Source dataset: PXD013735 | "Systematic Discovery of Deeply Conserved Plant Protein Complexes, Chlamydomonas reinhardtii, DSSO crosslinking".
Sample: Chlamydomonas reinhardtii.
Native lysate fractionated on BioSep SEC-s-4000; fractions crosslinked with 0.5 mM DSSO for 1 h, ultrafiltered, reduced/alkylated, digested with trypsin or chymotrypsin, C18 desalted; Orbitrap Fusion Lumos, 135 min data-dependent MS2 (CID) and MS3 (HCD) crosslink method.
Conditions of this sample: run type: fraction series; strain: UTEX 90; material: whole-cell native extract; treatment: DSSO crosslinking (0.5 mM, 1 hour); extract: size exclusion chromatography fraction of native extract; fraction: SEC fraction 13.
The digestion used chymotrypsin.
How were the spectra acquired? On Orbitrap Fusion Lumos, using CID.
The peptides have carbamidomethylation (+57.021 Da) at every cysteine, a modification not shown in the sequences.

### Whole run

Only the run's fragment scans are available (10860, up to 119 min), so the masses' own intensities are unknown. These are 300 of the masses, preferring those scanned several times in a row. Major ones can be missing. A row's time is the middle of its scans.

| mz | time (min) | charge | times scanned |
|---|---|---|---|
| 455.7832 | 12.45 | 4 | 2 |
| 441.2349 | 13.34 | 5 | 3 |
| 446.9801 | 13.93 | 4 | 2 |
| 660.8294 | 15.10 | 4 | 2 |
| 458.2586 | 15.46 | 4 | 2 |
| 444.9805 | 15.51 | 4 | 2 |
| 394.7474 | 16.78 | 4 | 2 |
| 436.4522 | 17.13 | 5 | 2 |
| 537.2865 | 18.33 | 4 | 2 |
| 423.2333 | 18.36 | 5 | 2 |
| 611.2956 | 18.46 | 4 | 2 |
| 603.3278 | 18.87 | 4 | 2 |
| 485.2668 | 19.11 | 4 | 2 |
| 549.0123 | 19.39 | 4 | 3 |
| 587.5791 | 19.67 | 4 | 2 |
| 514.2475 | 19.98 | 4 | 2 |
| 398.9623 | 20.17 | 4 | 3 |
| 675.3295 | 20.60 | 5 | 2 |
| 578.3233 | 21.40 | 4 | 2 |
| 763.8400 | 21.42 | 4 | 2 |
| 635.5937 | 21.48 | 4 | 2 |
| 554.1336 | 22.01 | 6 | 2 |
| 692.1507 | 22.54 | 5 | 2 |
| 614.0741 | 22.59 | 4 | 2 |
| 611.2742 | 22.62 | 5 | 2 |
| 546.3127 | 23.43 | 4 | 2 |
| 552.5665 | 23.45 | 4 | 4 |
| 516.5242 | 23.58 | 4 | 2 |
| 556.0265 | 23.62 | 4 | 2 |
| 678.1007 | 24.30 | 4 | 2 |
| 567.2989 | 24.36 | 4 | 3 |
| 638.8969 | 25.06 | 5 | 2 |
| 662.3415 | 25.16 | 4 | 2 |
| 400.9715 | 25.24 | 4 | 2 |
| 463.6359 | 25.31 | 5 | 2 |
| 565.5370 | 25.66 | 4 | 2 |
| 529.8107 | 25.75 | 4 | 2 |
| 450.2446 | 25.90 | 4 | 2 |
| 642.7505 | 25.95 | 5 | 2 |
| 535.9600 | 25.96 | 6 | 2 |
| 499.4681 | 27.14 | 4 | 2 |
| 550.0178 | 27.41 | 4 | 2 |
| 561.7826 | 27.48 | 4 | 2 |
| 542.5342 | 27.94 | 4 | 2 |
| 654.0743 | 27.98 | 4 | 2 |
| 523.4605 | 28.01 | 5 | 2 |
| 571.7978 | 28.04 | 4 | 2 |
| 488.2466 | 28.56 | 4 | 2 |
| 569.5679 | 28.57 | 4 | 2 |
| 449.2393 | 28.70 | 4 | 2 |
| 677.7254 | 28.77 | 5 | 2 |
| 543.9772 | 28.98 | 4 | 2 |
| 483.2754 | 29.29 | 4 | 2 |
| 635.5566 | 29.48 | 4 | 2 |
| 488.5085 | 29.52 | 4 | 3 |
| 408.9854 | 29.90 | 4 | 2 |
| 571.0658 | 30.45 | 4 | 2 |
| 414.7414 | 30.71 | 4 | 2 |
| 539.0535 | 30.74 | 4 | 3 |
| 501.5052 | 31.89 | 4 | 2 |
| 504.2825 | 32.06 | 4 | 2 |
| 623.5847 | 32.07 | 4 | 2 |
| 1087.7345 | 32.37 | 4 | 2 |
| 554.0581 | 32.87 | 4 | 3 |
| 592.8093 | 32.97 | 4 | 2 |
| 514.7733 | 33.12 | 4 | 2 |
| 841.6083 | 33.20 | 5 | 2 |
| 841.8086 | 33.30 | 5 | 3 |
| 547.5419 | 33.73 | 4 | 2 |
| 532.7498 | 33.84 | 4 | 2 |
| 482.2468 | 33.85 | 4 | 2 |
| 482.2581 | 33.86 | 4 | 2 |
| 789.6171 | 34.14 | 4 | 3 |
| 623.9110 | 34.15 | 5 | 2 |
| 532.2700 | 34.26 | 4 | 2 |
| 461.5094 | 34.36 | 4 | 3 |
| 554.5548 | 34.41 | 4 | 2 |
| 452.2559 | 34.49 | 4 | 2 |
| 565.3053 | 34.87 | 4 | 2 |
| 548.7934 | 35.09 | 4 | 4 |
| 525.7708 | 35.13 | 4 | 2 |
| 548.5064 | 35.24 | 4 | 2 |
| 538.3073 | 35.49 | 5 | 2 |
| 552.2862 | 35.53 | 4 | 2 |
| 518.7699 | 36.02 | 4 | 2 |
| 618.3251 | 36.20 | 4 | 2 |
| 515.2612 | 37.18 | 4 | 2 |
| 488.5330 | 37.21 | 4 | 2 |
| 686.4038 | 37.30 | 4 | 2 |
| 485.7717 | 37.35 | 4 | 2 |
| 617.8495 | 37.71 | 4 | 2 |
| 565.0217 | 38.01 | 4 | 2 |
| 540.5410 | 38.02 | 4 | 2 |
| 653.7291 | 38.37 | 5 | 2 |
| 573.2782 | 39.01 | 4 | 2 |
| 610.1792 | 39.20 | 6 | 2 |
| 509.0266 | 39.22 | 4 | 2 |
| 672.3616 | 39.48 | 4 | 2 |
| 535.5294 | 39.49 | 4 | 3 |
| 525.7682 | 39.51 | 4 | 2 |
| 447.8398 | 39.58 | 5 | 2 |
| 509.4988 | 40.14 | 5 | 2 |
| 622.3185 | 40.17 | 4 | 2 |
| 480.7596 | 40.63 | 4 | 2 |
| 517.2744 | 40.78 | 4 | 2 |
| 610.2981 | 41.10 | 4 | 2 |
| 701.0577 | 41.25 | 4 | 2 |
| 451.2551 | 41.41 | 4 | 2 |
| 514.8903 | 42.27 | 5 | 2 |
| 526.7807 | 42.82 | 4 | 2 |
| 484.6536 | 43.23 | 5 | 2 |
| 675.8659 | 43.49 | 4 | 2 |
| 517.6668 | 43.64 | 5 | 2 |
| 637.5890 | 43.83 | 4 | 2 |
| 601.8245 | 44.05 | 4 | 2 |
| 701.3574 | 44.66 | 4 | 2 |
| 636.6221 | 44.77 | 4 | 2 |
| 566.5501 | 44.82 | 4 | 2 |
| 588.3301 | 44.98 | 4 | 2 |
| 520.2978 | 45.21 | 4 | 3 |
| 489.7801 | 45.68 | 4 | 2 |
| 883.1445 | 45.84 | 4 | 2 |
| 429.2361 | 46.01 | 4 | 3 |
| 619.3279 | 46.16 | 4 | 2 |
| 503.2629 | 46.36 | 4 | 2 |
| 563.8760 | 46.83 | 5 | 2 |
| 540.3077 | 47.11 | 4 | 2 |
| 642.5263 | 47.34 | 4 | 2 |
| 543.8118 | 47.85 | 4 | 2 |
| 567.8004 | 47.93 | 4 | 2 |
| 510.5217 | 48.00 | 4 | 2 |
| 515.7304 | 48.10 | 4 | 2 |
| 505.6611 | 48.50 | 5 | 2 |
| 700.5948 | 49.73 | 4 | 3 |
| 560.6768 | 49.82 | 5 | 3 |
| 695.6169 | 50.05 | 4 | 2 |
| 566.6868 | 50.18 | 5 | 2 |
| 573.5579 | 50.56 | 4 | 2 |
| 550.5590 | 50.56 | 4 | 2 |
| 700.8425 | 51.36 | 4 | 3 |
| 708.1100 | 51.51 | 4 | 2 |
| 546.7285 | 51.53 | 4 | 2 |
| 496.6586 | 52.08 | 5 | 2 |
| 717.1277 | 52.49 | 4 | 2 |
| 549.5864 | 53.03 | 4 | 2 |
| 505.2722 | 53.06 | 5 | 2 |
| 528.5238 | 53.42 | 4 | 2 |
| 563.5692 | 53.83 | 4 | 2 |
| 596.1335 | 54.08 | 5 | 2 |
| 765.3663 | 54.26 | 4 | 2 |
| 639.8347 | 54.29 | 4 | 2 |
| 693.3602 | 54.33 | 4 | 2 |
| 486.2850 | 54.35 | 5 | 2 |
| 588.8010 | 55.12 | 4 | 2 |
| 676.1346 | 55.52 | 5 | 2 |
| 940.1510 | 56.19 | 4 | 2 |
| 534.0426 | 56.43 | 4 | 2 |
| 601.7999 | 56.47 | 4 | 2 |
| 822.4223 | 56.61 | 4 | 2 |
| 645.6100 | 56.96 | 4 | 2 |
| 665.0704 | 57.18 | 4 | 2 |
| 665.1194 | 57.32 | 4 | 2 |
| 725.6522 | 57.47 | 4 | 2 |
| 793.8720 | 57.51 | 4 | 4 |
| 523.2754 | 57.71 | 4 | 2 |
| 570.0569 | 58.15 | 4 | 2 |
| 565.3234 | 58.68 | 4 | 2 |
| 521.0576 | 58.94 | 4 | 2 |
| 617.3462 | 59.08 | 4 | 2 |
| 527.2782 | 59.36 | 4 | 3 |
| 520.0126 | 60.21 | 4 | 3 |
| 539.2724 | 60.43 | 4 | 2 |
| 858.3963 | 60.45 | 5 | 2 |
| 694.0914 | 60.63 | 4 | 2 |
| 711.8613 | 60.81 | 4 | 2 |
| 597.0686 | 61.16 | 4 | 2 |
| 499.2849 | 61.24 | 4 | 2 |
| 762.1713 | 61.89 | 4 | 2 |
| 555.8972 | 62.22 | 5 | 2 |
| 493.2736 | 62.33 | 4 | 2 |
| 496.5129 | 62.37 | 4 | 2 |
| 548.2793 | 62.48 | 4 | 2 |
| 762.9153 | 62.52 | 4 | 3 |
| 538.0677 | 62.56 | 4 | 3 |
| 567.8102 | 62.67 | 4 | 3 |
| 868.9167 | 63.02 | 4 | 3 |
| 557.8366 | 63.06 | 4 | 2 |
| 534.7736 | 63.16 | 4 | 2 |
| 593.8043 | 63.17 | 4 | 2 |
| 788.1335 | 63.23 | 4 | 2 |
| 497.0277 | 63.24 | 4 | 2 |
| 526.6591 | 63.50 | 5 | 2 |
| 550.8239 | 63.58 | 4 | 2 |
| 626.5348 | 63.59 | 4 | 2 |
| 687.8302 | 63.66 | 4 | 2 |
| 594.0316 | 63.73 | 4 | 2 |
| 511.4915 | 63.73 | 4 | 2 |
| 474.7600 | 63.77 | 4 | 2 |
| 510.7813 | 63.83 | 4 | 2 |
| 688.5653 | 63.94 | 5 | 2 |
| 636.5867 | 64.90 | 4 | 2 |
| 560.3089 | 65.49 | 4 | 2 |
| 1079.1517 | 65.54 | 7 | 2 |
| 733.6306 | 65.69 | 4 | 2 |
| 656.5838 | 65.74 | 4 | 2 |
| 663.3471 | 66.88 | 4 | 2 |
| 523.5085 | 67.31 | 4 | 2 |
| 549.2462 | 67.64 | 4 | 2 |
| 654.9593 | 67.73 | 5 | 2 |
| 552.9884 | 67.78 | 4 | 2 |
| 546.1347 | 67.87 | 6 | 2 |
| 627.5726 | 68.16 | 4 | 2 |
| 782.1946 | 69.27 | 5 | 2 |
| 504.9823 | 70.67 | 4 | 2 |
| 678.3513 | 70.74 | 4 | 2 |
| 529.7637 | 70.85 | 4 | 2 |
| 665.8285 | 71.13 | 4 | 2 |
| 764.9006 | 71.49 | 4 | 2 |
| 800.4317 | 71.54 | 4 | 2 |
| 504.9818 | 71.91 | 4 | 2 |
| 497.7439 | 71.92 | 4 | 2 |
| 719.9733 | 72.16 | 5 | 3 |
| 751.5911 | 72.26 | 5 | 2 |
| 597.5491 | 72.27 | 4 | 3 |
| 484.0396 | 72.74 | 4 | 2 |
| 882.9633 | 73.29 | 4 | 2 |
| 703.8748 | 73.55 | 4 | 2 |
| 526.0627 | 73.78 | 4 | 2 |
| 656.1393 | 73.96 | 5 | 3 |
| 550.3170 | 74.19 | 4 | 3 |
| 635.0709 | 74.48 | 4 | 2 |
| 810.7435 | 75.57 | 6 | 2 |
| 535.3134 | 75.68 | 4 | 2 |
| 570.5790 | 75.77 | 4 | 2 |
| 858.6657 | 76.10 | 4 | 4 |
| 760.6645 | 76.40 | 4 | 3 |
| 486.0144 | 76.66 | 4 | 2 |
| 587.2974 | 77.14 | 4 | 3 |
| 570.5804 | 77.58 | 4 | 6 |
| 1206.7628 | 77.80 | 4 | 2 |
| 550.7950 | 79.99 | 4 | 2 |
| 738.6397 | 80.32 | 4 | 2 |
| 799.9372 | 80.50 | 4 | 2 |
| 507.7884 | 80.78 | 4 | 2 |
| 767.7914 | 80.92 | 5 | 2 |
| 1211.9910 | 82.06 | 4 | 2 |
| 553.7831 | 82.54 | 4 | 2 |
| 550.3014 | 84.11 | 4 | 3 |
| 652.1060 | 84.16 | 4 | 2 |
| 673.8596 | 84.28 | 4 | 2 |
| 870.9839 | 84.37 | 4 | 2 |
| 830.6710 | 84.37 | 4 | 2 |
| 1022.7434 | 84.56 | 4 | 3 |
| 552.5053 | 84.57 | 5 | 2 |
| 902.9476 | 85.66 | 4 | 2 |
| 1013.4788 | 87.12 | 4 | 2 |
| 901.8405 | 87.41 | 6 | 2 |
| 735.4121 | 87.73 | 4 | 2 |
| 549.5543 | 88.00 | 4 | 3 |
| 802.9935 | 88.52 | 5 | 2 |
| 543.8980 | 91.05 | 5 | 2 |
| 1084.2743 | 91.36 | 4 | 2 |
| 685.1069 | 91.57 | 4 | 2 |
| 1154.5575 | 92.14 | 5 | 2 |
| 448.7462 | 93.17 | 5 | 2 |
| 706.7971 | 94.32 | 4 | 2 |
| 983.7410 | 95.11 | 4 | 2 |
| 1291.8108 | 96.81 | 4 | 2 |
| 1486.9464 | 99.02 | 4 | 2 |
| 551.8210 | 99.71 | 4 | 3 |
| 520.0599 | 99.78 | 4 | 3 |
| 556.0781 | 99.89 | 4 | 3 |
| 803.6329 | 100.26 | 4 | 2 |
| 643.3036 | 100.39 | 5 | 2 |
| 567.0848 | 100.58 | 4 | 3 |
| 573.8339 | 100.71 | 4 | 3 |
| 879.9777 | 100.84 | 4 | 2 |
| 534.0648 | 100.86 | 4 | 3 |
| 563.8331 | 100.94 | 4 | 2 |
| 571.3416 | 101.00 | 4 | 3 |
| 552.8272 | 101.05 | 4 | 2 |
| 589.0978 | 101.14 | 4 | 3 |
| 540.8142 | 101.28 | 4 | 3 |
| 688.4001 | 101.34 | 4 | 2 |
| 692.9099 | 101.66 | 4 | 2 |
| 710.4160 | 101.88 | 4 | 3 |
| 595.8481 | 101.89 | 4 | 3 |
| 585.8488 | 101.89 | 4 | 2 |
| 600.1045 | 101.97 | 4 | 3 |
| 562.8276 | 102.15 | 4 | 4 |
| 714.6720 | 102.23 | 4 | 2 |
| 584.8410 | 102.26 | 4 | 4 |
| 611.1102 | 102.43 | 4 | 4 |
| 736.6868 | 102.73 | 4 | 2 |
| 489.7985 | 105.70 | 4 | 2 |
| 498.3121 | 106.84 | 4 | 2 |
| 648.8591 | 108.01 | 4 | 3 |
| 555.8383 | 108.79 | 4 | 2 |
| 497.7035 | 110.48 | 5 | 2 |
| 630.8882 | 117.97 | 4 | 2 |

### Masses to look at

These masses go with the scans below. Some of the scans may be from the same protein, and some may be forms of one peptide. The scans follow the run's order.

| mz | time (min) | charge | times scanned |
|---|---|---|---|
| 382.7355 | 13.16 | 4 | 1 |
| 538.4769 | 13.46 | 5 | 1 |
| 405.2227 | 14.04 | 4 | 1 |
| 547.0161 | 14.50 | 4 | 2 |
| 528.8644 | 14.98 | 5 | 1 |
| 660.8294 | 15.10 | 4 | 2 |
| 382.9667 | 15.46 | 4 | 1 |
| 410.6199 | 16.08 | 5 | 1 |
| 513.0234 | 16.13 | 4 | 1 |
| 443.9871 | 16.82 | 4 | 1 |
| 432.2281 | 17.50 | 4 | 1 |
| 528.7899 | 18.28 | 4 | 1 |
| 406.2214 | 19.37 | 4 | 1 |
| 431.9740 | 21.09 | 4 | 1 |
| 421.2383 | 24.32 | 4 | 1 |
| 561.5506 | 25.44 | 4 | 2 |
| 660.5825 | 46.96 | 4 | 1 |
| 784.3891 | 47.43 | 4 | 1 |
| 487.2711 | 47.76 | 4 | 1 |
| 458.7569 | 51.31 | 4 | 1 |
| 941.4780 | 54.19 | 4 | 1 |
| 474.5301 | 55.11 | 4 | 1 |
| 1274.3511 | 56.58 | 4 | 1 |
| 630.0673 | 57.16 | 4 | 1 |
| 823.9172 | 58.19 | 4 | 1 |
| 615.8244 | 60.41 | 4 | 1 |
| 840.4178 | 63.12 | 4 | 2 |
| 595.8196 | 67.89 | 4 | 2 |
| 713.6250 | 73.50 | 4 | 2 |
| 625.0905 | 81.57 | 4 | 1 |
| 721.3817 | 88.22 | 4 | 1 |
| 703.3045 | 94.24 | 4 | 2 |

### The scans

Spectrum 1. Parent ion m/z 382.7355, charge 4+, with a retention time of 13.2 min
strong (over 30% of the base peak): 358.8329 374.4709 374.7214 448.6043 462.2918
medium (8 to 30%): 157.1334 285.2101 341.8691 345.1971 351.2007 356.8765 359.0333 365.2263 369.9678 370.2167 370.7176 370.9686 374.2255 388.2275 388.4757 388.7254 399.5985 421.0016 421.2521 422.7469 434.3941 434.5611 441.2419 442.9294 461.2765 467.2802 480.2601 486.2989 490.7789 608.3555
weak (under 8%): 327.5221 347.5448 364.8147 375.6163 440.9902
Annotated peaks:
y7^2+ 422.75
y8^2+ 480.26
y10^2+ 608.36
y11^3+ 448.60
y12^3+ 486.30
b5^2+ 285.21
b12^3+ 461.28
a2 157.13
Interpretation: AIKKKDEIERVAK
Match confidence: very strong, 99%
From: Small ribosomal subunit protein uS7 domain-containing protein (CHLRE_06g290950v5, A0A2K3DQA6)

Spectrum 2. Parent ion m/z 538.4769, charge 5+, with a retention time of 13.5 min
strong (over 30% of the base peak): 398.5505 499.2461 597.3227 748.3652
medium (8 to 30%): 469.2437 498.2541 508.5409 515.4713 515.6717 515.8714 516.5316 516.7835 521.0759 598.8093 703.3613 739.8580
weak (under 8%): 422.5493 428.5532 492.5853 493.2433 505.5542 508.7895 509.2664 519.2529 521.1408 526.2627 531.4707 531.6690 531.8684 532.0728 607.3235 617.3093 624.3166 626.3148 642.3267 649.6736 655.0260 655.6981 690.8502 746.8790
Annotated peaks:
y4 519.25
y9^2+ 597.32
y9^3+ 398.55
y11^2+ 703.36
y11^3+ 469.24
y12^2+ 746.88
y12^3+ 498.25
y16^3+ 649.67
y21^5+ 515.47
b10^2+ 598.81
b11^2+ 642.33
b11^3+ 428.55
b12^2+ 690.85
b13^2+ 748.37
b13^3+ 499.25
b13-17^2+ 739.86
y21^5+ isotope 515.67
y21^5+ 2nd isotope 515.87
Interpretation: DNRNNKQTPKSPDFRKKDDRTQ
Match confidence: strong, 90%
From: 38 kDa RNA-binding protein (RB38, Q6EMK7)

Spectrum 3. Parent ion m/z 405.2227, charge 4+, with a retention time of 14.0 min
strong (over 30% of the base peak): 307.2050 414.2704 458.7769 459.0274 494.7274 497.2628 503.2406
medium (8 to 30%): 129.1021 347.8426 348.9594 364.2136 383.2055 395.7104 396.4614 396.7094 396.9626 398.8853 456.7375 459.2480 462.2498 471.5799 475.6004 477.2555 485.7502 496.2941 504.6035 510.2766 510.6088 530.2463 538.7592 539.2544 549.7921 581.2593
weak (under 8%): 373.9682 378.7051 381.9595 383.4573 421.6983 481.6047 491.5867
Annotated peaks:
y4 414.27
y6^2+ 307.21
y13^3+ 459.25
y14^3+ 497.26
b9^2+ 503.24
b10^2+ 538.76
b13^3+ 477.26
b14^3+ 510.28
b9-17^2+ 494.73
b10-17^2+ 530.25
b14^3+ isotope 510.61
Interpretation: KNGFREGSEAKPKVA
Match confidence: very strong, 99%
From: Ribosomal protein L37 (CHLRE_10g430400v5, A8IBG1)

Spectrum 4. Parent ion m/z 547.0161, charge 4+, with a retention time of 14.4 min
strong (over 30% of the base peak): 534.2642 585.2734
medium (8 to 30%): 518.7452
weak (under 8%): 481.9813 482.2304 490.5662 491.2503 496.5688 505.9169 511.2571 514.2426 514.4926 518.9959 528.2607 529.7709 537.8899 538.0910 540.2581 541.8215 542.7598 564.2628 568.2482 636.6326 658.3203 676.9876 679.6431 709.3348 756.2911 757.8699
Annotated peaks:
y11^2+ 529.77
y13^2+ 658.32
y14^3+ 491.25
y15^3+ 534.26
y21^3+ 676.99
b7 585.27
b11^2+ 564.26
b7-17 568.25
p-17^4+ 542.76
Interpretation: RAAGGGDERQEGGGGRRGAEEL
Match confidence: weak, 60%
From: 38 kDa RNA-binding protein (RB38, Q6EMK7), if the peptide is right

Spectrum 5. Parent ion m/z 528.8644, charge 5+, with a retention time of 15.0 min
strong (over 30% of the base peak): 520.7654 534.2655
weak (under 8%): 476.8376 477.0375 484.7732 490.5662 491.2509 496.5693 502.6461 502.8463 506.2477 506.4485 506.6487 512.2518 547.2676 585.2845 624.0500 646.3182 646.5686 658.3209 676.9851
Annotated peaks:
y13^2+ 658.32
y14^3+ 491.25
y15^3+ 534.27
y21^3+ 676.99
b11^2+ 520.77
b12^2+ 585.28
b16^3+ 547.27
b11-17^2+ 512.25
Interpretation: RVAERAAGGGDERQEGGGGRRGAEEL
Match confidence: weak, 60%
From: 38 kDa RNA-binding protein (RB38, Q6EMK7), if the peptide is right

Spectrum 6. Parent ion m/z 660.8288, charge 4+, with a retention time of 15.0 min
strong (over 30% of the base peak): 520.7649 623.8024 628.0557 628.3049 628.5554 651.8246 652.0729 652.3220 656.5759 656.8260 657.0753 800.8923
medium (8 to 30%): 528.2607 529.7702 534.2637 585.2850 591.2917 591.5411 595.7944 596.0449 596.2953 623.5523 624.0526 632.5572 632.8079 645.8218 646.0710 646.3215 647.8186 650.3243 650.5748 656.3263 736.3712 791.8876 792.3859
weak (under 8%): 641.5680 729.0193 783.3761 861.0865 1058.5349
Annotated peaks:
y11 1058.53
y11^2+ 529.77
y14^2+ 736.37
y15^2+ 800.89
y15^3+ 534.26
y22^3+ 729.02
b11^2+ 520.76
b12^2+ 585.29
b15^2+ 791.89
b15^3+ 528.26
b20^3+ 656.33
y15-17^2+ 792.39
b15-17^2+ 783.38
p-17^4+ 656.58
p-17^4+ isotope 656.83
p-17^4+ 2nd isotope 657.08
Interpretation: RVAERAAGGGDERQEGGGGRRGAEEL
Match confidence: weak, 60%
From: 38 kDa RNA-binding protein (RB38, Q6EMK7), if the peptide is right

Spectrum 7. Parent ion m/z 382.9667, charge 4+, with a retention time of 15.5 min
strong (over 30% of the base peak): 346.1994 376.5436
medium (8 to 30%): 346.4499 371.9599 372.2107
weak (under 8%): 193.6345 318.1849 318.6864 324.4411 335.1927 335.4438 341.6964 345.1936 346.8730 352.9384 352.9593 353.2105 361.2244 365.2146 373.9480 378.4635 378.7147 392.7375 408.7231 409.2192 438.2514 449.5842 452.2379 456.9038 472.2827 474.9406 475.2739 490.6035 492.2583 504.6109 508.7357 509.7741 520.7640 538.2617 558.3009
Annotated peaks:
y3 409.22
y4 538.26
y9^2+ 509.77
y10^2+ 558.30
y8-18^2+ 452.24
b8-17^2+ 438.25
p-18^4+ 378.46
p-17^4+ 378.71
Interpretation: RRTPPRAGVERSF
Match confidence: strong, 90%
From: Elongation factor Tu, chloroplastic (CHLRE_17g737250v5, A8JCA8)

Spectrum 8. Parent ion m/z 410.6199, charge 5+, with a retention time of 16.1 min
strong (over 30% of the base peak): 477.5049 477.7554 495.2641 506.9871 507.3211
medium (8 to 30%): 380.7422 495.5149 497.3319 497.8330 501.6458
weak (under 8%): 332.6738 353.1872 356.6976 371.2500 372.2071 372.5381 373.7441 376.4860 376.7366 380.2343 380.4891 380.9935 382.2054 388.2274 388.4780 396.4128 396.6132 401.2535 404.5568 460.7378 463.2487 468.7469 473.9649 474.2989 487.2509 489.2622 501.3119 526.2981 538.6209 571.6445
Annotated peaks:
y8^2+ 487.25
y15^3+ 538.62
y16^3+ 571.64
y18^5+ 382.21
y19^5+ 396.41
b11^2+ 489.26
y19^5+ isotope 396.61
Interpretation: AAGHVAGKGEVVAHAERRYA
Match confidence: weak, 60%
From: YbaK/aminoacyl-tRNA synthetase-associated domain-containing protein (CHLRE_10g425950v5, A0A2K3D9I0), if the peptide is right

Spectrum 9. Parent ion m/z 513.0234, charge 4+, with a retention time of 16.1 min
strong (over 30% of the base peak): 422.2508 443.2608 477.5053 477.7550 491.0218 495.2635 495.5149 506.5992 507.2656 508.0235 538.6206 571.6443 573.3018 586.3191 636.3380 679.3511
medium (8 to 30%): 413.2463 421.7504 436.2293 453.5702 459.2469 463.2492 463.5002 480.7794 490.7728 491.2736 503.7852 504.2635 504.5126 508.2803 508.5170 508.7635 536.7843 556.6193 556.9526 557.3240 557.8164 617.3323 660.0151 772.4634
Annotated peaks:
y9^2+ 536.78
y10^2+ 586.32
y12^2+ 679.35
y15^3+ 538.62
y16^3+ 571.64
y17^3+ 617.33
y17^4+ 463.25
y18^3+ 636.34
y18^4+ 477.51
y19^3+ 660.02
y19^4+ 495.26
b5 436.23
b6 507.27
p-18^4+ 508.52
p-17^4+ 508.76
y17^4+ isotope 463.50
y18^4+ isotope 477.76
y19^4+ isotope 495.51
Interpretation: AAGHVAGKGEVVAHAERRYA
Match confidence: strong, 90%
From: YbaK/aminoacyl-tRNA synthetase-associated domain-containing protein (CHLRE_10g425950v5, A0A2K3D9I0)

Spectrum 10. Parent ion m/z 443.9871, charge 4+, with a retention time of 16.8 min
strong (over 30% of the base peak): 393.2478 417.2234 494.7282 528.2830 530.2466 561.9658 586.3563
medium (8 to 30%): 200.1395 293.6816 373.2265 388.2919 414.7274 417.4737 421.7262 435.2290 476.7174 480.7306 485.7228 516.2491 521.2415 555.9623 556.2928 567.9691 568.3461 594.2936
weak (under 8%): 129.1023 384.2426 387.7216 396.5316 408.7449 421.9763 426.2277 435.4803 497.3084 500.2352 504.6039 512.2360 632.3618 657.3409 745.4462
Annotated peaks:
y6 586.36
y6^2+ 293.68
y8^2+ 393.25
b9^2+ 494.73
b10^2+ 530.25
b11^2+ 594.29
b11^3+ 396.53
b14^3+ 504.60
b15^3+ 528.28
b16^3+ 561.97
y6-18 568.35
y8-18^2+ 384.24
b9-18^2+ 485.72
b10-18^2+ 521.24
int AK 200.14
int PKVAT 497.31
Interpretation: KN[-17.0265]GFREGSEAKPKVATA
Match confidence: very weak, 35%
From: Ribosomal protein L37 (CHLRE_10g430400v5, A8IBG1), if the peptide is right

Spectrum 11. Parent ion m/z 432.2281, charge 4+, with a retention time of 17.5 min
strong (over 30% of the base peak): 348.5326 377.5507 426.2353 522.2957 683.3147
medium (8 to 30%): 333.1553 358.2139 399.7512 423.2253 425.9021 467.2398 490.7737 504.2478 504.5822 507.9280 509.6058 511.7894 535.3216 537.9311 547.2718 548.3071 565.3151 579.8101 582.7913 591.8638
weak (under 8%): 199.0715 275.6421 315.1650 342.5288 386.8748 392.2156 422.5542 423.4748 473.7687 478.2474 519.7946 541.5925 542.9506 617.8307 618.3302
Annotated peaks:
y8^2+ 473.77
y9^2+ 522.30
y9^3+ 348.53
y10^2+ 579.81
y10^3+ 386.87
b3 467.24
b5 683.31
b4-18^2+ 275.64
b5-18^2+ 333.16
Interpretation: RYFTDPAERESVKK
Match confidence: strong, 90%
From: Cyanobacterial aminoacyl-tRNA synthetase CAAD domain-containing protein (CHLRE_10g433950v5, A8IAW5)

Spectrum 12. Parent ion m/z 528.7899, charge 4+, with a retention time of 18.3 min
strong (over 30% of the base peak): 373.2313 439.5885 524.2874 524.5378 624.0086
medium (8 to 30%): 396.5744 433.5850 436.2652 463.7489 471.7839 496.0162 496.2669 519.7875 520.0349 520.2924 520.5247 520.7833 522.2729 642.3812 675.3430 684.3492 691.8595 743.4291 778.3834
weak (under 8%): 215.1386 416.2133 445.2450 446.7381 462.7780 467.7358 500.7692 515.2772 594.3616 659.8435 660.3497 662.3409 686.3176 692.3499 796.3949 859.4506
Annotated peaks:
y6^2+ 373.23
y10^2+ 594.36
y10^3+ 396.57
y11^3+ 439.59
y17^3+ 624.01
b8 796.39
b13^2+ 684.35
b8-18 778.38
b13-18^2+ 675.34
a2 215.14
p-18^4+ 524.29
p-17^4+ 524.54
Interpretation: ELPRGAGDEGKKESKIERL
Match confidence: weak, 60%
From: DEK-C domain-containing protein (CHLRE_12g513150v5, A8JH97), if the peptide is right

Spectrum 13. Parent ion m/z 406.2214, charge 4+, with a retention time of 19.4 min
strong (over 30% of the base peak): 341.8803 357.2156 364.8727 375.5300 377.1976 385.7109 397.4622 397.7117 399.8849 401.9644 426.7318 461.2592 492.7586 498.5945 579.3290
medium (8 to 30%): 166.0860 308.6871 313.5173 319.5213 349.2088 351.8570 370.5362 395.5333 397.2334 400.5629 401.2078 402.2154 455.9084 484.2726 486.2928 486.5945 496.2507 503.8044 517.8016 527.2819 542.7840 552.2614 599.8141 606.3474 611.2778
Annotated peaks:
y1 166.09
y4 496.25
y5 611.28
y7^2+ 426.73
y11^3+ 455.91
y12^3+ 498.59
b6^2+ 385.71
b6-17^2+ 377.20
p-17^4+ 401.96
int DLK 357.22
p-17^4+ isotope 402.22
Interpretation: KQLREDLKDSSRF
Match confidence: very strong, 99%
From: Ribosome assembly factor mrt4 (CHLRE_06g261700v5, A0A2K3DMS1)

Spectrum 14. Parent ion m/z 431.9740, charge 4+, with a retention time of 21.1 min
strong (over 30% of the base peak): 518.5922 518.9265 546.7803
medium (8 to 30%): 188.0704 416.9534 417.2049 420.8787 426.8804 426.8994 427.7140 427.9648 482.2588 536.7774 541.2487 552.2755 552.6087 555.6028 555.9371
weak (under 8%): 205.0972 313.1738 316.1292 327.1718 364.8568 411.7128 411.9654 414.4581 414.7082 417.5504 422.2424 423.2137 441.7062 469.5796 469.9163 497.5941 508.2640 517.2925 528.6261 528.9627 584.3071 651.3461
Annotated peaks:
y7^2+ 422.24
y9^2+ 508.26
y10^2+ 536.78
b7^2+ 327.17
b10^2+ 441.71
p-17^4+ 427.71
p-17^4+ isotope 427.96
Interpretation: GDRGPGLGGDARAERQL
Match confidence: weak, 60%
From: Vacuolar protein sorting-associated protein 35 (CHLRE_01g029650v5, A0A2K3E6N4), if the peptide is right

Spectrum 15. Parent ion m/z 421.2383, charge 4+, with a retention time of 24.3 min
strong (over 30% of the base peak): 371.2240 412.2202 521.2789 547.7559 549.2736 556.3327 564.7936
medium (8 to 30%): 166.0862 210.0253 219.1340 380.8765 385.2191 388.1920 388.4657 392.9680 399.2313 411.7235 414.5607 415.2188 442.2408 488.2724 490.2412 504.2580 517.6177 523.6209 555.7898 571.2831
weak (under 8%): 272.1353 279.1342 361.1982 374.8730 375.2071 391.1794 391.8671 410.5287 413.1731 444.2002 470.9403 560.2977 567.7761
Annotated peaks:
y9^2+ 556.33
y9^3+ 371.22
y12^3+ 470.94
b2 272.14
b3 385.22
b4 442.24
b5 571.28
b13^3+ 517.62
Interpretation: RDIGEPIKRRAEEL
Match confidence: strong, 90%
From: Uncharacterized protein (CHLRE_10g439900v5, A0A2K3DAF7)

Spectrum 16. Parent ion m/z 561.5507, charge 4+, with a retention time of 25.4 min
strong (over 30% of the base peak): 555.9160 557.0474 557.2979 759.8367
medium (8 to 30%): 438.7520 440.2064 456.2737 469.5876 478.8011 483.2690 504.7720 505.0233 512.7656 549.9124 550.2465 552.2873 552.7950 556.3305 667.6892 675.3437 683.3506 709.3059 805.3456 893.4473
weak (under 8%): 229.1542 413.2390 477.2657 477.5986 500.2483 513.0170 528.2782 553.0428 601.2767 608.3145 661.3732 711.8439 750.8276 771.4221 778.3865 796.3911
Annotated peaks:
y5 661.37
y7^2+ 438.75
y12^3+ 483.27
y18^3+ 667.69
b8 796.39
b15^3+ 528.28
b8-18 778.39
b13-18^2+ 675.34
p-18^4+ 557.05
p-17^4+ 557.30
Interpretation: ELPRGAGDEGKKESKIERLM
Match confidence: weak, 60%
From: DEK-C domain-containing protein (CHLRE_12g513150v5, A8JH97), if the peptide is right

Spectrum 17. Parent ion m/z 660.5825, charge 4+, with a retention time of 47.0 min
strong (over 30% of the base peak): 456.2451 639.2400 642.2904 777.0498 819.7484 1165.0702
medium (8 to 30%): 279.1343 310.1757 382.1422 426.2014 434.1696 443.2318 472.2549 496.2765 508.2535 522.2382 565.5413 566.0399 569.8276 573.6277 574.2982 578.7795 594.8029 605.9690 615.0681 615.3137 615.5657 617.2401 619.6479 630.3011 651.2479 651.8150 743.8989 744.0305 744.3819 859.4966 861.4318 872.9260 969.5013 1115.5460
Annotated peaks: none made
Interpretation: no peptide assigned

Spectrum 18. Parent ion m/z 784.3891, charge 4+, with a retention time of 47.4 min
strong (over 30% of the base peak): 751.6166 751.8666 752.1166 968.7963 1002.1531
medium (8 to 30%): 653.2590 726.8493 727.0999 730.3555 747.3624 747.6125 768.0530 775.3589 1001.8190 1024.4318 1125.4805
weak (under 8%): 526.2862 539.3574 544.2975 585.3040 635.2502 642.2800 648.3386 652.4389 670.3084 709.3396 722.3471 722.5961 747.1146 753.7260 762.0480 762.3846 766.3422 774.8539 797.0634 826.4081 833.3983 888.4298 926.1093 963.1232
Annotated peaks:
y9 833.40
b21^3+ 730.36
b22^3+ 768.05
b23^3+ 797.06
b27^3+ 926.11
b29^3+ 968.80
b30^3+ 1001.82
b30^3+ isotope 1002.15
Interpretation: GIKVRVDDATDKTQANTGACSISSDANGAVL
Match confidence: weak, 60%
From: Uncharacterized protein (CHLRE_09g392867v5, A0A2K3DCH9), if the peptide is right

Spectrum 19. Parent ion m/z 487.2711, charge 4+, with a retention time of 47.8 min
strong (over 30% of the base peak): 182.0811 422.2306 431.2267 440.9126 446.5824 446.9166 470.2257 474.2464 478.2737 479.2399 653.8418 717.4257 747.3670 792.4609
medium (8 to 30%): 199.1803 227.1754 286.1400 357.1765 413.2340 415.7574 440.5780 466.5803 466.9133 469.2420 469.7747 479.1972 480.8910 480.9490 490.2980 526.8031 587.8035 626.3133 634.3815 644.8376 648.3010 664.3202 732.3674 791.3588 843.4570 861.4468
Annotated peaks: none made
Interpretation: no peptide assigned

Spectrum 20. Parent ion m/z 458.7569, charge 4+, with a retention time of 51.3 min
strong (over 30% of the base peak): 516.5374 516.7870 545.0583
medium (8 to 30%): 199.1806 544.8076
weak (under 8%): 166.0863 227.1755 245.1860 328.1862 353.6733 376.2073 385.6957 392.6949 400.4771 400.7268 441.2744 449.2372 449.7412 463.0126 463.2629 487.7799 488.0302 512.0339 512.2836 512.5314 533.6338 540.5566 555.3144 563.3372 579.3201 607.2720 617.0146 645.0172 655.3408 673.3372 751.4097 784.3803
Annotated peaks: none made
Interpretation: unidentified

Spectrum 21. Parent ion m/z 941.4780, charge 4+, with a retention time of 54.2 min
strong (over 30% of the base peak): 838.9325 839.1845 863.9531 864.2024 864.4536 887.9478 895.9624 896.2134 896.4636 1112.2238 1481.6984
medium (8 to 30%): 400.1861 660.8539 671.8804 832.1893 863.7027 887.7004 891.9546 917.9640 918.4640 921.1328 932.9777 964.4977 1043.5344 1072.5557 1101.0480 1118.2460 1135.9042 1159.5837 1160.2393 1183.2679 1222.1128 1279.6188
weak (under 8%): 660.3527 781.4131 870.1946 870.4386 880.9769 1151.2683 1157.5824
Annotated peaks:
y17^2+ 964.50
y24^3+ 921.13
b13 1279.62
b18^2+ 917.96
b22^2+ 1159.58
b31^3+ 1072.56
b32^3+ 1118.25
b33^3+ 1151.27
b18^2+ isotope 918.46
Interpretation: AETGGSTKVVAYDQIDKAPEEKARGITINATHVEY at M+1
Match confidence: weak, 55%
From: Elongation factor Tu (CHLRE_06g259150v5, A0A2K3DML6), if the peptide is right

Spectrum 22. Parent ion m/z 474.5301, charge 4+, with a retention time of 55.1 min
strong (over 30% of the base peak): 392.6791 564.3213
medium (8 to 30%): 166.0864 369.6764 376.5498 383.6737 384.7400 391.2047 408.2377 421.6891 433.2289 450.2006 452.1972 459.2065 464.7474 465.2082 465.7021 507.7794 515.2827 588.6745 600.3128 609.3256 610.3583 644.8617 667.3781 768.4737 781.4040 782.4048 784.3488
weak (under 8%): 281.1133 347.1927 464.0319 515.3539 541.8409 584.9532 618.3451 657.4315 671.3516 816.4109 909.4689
Annotated peaks:
y7 768.47
y7^2+ 384.74
b7 816.41
b9^2+ 507.78
b10^2+ 564.32
b10^3+ 376.55
b16^3+ 588.67
Interpretation: RRLM[+15.9949]GDAVVLPNGRVIL
Match confidence: moderate, 80%
From: FAS1 domain-containing protein (CHLRE_16g693950v5, A0A2K3CSC7), if the peptide is right

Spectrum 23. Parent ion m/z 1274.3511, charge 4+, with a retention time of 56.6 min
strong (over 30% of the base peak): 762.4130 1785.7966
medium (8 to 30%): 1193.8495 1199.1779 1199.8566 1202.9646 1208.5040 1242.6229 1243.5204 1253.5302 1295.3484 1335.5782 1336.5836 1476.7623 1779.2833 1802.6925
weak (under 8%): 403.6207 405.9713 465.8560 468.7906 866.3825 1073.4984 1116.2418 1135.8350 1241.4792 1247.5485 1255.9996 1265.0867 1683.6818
Annotated peaks: none made
Interpretation: none found

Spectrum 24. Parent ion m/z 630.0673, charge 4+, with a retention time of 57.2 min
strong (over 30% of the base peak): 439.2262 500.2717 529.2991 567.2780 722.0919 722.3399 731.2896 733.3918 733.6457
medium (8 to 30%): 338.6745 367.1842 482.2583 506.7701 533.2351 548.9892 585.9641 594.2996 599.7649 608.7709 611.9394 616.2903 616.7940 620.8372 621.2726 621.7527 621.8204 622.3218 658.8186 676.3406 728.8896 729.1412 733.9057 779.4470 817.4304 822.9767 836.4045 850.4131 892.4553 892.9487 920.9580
Annotated peaks:
y6 676.34
y6^2+ 338.67
y7^2+ 367.18
y15^2+ 850.41
y15^3+ 567.28
b7 817.43
b15^2+ 892.46
b16^2+ 920.96
Interpretation: GFQNRTLPHFNKDDLGPEARGF at M+1
Match confidence: weak, 60%
From: DNA-directed RNA polymerase subunit (CHLRE_16g680900v5, A0A2K3CV27), if the peptide is right

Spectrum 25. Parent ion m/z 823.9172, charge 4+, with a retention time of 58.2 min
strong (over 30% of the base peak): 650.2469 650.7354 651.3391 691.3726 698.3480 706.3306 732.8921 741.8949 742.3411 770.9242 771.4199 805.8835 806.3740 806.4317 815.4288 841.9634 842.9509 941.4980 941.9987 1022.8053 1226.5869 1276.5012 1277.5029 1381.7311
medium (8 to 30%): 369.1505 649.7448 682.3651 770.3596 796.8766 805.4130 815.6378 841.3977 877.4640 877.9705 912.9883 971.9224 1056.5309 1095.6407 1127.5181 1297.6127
Annotated peaks:
y10^2+ 651.34
y13^2+ 770.92
y14^2+ 806.43
y15^2+ 841.96
y16^2+ 877.46
y17^2+ 912.99
y18^2+ 941.50
b17^2+ 706.33
b19^2+ 770.36
b20^2+ 805.88
b21^2+ 841.40
b20-18^2+ 796.88
y13^2+ isotope 771.42
y16^2+ isotope 877.97
y18^2+ isotope 942.00
Interpretation: RLPGGGGAGSDEAGTGAGAAAAPAAEPEERIRIM[+15.9949]L
Match confidence: weak, 60%
From: Lebercilin domain-containing protein (CHLRE_14g612750v5, A0A2K3CXC7), if the peptide is right

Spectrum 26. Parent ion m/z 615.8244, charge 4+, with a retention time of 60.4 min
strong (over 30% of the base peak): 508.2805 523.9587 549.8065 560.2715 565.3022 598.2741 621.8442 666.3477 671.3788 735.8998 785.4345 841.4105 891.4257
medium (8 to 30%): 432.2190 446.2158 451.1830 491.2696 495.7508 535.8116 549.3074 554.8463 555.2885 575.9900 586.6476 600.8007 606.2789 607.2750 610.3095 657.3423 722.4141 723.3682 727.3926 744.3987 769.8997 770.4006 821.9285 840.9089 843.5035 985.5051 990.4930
Annotated peaks:
y10^2+ 508.28
y11^2+ 565.30
y12^2+ 621.84
y13^2+ 671.38
y14^2+ 735.90
y15^2+ 785.43
y15^3+ 523.96
b8 891.43
b8^2+ 446.22
b9 990.49
b9^2+ 495.75
b10^2+ 560.27
b12^2+ 666.35
b13^2+ 723.37
y14-17^2+ 727.39
b11-18^2+ 600.80
b12-18^2+ 657.34
Interpretation: TKATCDTIVEVLNGGDATKPRTL
Match confidence: strong, 90%
From: Uncharacterized protein (CHLRE_09g392867v5, A0A2K3DCH9)

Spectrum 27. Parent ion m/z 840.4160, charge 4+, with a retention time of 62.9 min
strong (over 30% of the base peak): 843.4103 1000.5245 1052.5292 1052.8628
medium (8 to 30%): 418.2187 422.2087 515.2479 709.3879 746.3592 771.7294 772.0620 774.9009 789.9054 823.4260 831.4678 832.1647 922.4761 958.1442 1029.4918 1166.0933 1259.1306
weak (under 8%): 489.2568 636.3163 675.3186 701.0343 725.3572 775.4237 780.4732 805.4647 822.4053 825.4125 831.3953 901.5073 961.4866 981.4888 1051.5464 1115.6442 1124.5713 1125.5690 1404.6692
Annotated peaks: none made
Interpretation: none found

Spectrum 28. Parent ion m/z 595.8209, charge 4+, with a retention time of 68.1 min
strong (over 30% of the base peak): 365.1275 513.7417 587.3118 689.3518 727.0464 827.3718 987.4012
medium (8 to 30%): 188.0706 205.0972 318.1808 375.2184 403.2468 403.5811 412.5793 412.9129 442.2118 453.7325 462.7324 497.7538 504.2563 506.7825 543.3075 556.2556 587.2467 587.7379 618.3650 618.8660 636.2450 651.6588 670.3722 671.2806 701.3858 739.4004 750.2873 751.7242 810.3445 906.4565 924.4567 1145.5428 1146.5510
Annotated peaks: none made
Interpretation: unassigned

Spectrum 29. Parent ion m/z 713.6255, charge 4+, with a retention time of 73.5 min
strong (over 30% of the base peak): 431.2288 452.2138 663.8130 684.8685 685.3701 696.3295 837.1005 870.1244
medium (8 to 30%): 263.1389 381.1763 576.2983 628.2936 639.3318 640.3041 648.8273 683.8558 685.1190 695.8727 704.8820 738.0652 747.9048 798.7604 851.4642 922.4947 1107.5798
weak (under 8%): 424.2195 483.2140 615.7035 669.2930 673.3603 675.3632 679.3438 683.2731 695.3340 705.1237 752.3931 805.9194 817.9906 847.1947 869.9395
Annotated peaks:
y5 640.30
y12^2+ 683.86
y13^2+ 747.90
y15^2+ 869.94
y21^3+ 798.76
y22^3+ 837.10
y23^3+ 870.12
y24^4+ 684.87
b12^2+ 679.34
b20^3+ 738.07
y24^4+ isotope 685.12
y24^4+ 2nd isotope 685.37
Interpretation: DKVDELTKALEDKGVRVVTDTRSNY
Match confidence: strong, 90%
From: proline--tRNA ligase (CHLRE_10g429100v5, A0A2K3D9Q8)

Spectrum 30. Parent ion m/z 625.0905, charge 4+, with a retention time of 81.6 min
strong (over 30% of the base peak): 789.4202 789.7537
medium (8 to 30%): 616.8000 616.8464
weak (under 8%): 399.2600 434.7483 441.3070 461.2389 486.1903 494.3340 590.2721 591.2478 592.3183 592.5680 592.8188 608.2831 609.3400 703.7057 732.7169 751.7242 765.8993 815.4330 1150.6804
Annotated peaks:
y14^2+ 765.90
y15^2+ 815.43
b8^2+ 434.75
b19^3+ 703.71
b20^3+ 732.72
b21^3+ 751.72
b22^3+ 789.42
b22^3+ isotope 789.75
Interpretation: LAREDALVVDVRSEAQRAESGIL
Match confidence: strong, 90%
From: Rhodanese domain-containing protein (CHLRE_05g247450v5, A0A2K3DS48)

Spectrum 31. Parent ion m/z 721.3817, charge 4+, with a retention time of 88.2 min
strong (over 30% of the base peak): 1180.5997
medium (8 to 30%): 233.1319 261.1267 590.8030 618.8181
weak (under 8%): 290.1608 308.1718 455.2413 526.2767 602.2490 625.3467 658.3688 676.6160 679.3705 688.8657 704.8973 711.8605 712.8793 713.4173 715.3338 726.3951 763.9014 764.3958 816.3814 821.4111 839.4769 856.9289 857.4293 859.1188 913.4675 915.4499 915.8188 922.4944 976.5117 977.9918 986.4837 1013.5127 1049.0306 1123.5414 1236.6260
Annotated peaks:
y7 922.49
y13^2+ 763.90
y14^2+ 821.41
y15^2+ 856.93
y16^2+ 913.47
y17^2+ 977.99
y18^2+ 1013.51
y19^2+ 1049.03
y24^3+ 859.12
y26^3+ 915.82
b3 308.17
b7 658.37
b3-18 290.16
y15^2+ isotope 857.43
Interpretation: HGLPPGVKAAELADFEATGVEDVIKRY
Match confidence: strong, 90%
From: Uncharacterized protein (CHLRE_10g439900v5, A0A2K3DAF7)

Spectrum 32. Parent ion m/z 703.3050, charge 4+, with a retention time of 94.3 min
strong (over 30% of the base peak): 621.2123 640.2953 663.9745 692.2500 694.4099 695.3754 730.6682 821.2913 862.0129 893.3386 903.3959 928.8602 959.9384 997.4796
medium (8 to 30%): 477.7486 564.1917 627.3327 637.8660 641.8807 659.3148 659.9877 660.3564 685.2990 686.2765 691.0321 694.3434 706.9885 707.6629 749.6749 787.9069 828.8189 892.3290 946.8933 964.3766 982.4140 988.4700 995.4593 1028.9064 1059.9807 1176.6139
Annotated peaks:
b5 564.19
b6 621.21
b7 692.25
Interpretation: [+42.0106]-M[+15.9949]ASSEGAAWGAAGGAVSGDDEDDISIAEL
Match confidence: weak, 60%
From: Uncharacterized protein (CHLRE_12g543300v5, A0A2K3D6Q7), if the peptide is right

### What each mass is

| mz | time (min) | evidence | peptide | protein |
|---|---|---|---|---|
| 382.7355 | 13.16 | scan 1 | AIKKKDEIERVAK | Small ribosomal subunit protein uS7 domain-containing protein (A0A2K3DQA6) |
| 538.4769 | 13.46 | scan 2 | DNRNNKQTPKSPDFRKKDDRTQ | RB38 |
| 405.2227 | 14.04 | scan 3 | KNGFREGSEAKPKVA | Ribosomal protein L37 (A8IBG1) |
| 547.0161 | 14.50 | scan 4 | RAAGGGDERQEGGGGRRGAEEL (uncertain) | RB38, if the peptide is right |
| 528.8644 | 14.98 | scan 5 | RVAERAAGGGDERQEGGGGRRGAEEL (uncertain) | RB38, if the peptide is right |
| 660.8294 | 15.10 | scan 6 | RVAERAAGGGDERQEGGGGRRGAEEL (uncertain) | RB38, if the peptide is right |
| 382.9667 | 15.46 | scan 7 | RRTPPRAGVERSF | Elongation factor Tu, chloroplastic (A8JCA8) |
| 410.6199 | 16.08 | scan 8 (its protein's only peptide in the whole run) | AAGHVAGKGEVVAHAERRYA (uncertain) | YbaK/aminoacyl-tRNA synthetase-associated domain-containing protein (A0A2K3D9I0), if the peptide is right (rests on one peptide) |
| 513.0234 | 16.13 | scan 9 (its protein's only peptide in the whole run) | AAGHVAGKGEVVAHAERRYA | YbaK/aminoacyl-tRNA synthetase-associated domain-containing protein (A0A2K3D9I0) (rests on one peptide) |
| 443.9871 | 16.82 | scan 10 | KN[-17.0265]GFREGSEAKPKVATA (only a guess) | Ribosomal protein L37 (A8IBG1), if the peptide is right |
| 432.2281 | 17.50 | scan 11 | RYFTDPAERESVKK | Cyanobacterial aminoacyl-tRNA synthetase CAAD domain-containing protein (A8IAW5) |
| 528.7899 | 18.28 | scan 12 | ELPRGAGDEGKKESKIERL (uncertain) | DEK-C domain-containing protein (A8JH97), if the peptide is right |
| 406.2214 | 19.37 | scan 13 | KQLREDLKDSSRF | Ribosome assembly factor mrt4 (A0A2K3DMS1) |
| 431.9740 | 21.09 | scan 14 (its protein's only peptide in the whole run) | GDRGPGLGGDARAERQL (uncertain) | Vacuolar protein sorting-associated protein 35 (A0A2K3E6N4), if the peptide is right (rests on one peptide) |
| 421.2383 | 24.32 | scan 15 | RDIGEPIKRRAEEL | Uncharacterized protein (A0A2K3DAF7) |
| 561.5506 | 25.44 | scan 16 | ELPRGAGDEGKKESKIERLM (uncertain) | DEK-C domain-containing protein (A8JH97), if the peptide is right |
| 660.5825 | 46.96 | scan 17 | unlabelled | - |
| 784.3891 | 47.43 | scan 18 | GIKVRVDDATDKTQANTGACSISSDANGAVL (uncertain) | Uncharacterized protein (A0A2K3DCH9), if the peptide is right |
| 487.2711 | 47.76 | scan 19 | unlabelled | - |
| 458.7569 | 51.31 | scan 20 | unlabelled | - |
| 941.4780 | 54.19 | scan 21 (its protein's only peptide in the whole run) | AETGGSTKVVAYDQIDKAPEEKARGITINATHVEY at M+1 (uncertain) | Elongation factor Tu (A0A2K3DML6), if the peptide is right (rests on one peptide) |
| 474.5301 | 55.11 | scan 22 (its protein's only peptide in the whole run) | RRLM[+15.9949]GDAVVLPNGRVIL (uncertain) | FAS1 domain-containing protein (A0A2K3CSC7), if the peptide is right (rests on one peptide) |
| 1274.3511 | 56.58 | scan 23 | unlabelled | - |
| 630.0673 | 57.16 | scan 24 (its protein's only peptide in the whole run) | GFQNRTLPHFNKDDLGPEARGF at M+1 (uncertain) | DNA-directed RNA polymerase subunit (A0A2K3CV27), if the peptide is right (rests on one peptide) |
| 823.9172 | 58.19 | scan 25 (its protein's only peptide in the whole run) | RLPGGGGAGSDEAGTGAGAAAAPAAEPEERIRIM[+15.9949]L (uncertain) | Lebercilin domain-containing protein (A0A2K3CXC7), if the peptide is right (rests on one peptide) |
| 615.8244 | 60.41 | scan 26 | TKATCDTIVEVLNGGDATKPRTL | Uncharacterized protein (A0A2K3DCH9) |
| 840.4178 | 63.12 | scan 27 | unlabelled | - |
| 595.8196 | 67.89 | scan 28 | unlabelled | - |
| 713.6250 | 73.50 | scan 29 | DKVDELTKALEDKGVRVVTDTRSNY | proline--tRNA ligase (A0A2K3D9Q8) |
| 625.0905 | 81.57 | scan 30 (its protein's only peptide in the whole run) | LAREDALVVDVRSEAQRAESGIL | Rhodanese domain-containing protein (A0A2K3DS48) (rests on one peptide) |
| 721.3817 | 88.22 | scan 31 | HGLPPGVKAAELADFEATGVEDVIKRY | Uncharacterized protein (A0A2K3DAF7) |
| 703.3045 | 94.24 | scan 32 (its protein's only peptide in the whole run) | [+42.0106]-M[+15.9949]ASSEGAAWGAAGGAVSGDDEDDISIAEL (uncertain) | Uncharacterized protein (A0A2K3D6Q7), if the peptide is right (rests on one peptide) |

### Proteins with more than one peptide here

- Scans 15 and 31: 2 peptides of Uncharacterized protein (CHLRE_10g439900v5, A0A2K3DAF7). These scans cover residues 499-525 and 822-835 of its 1124 residues.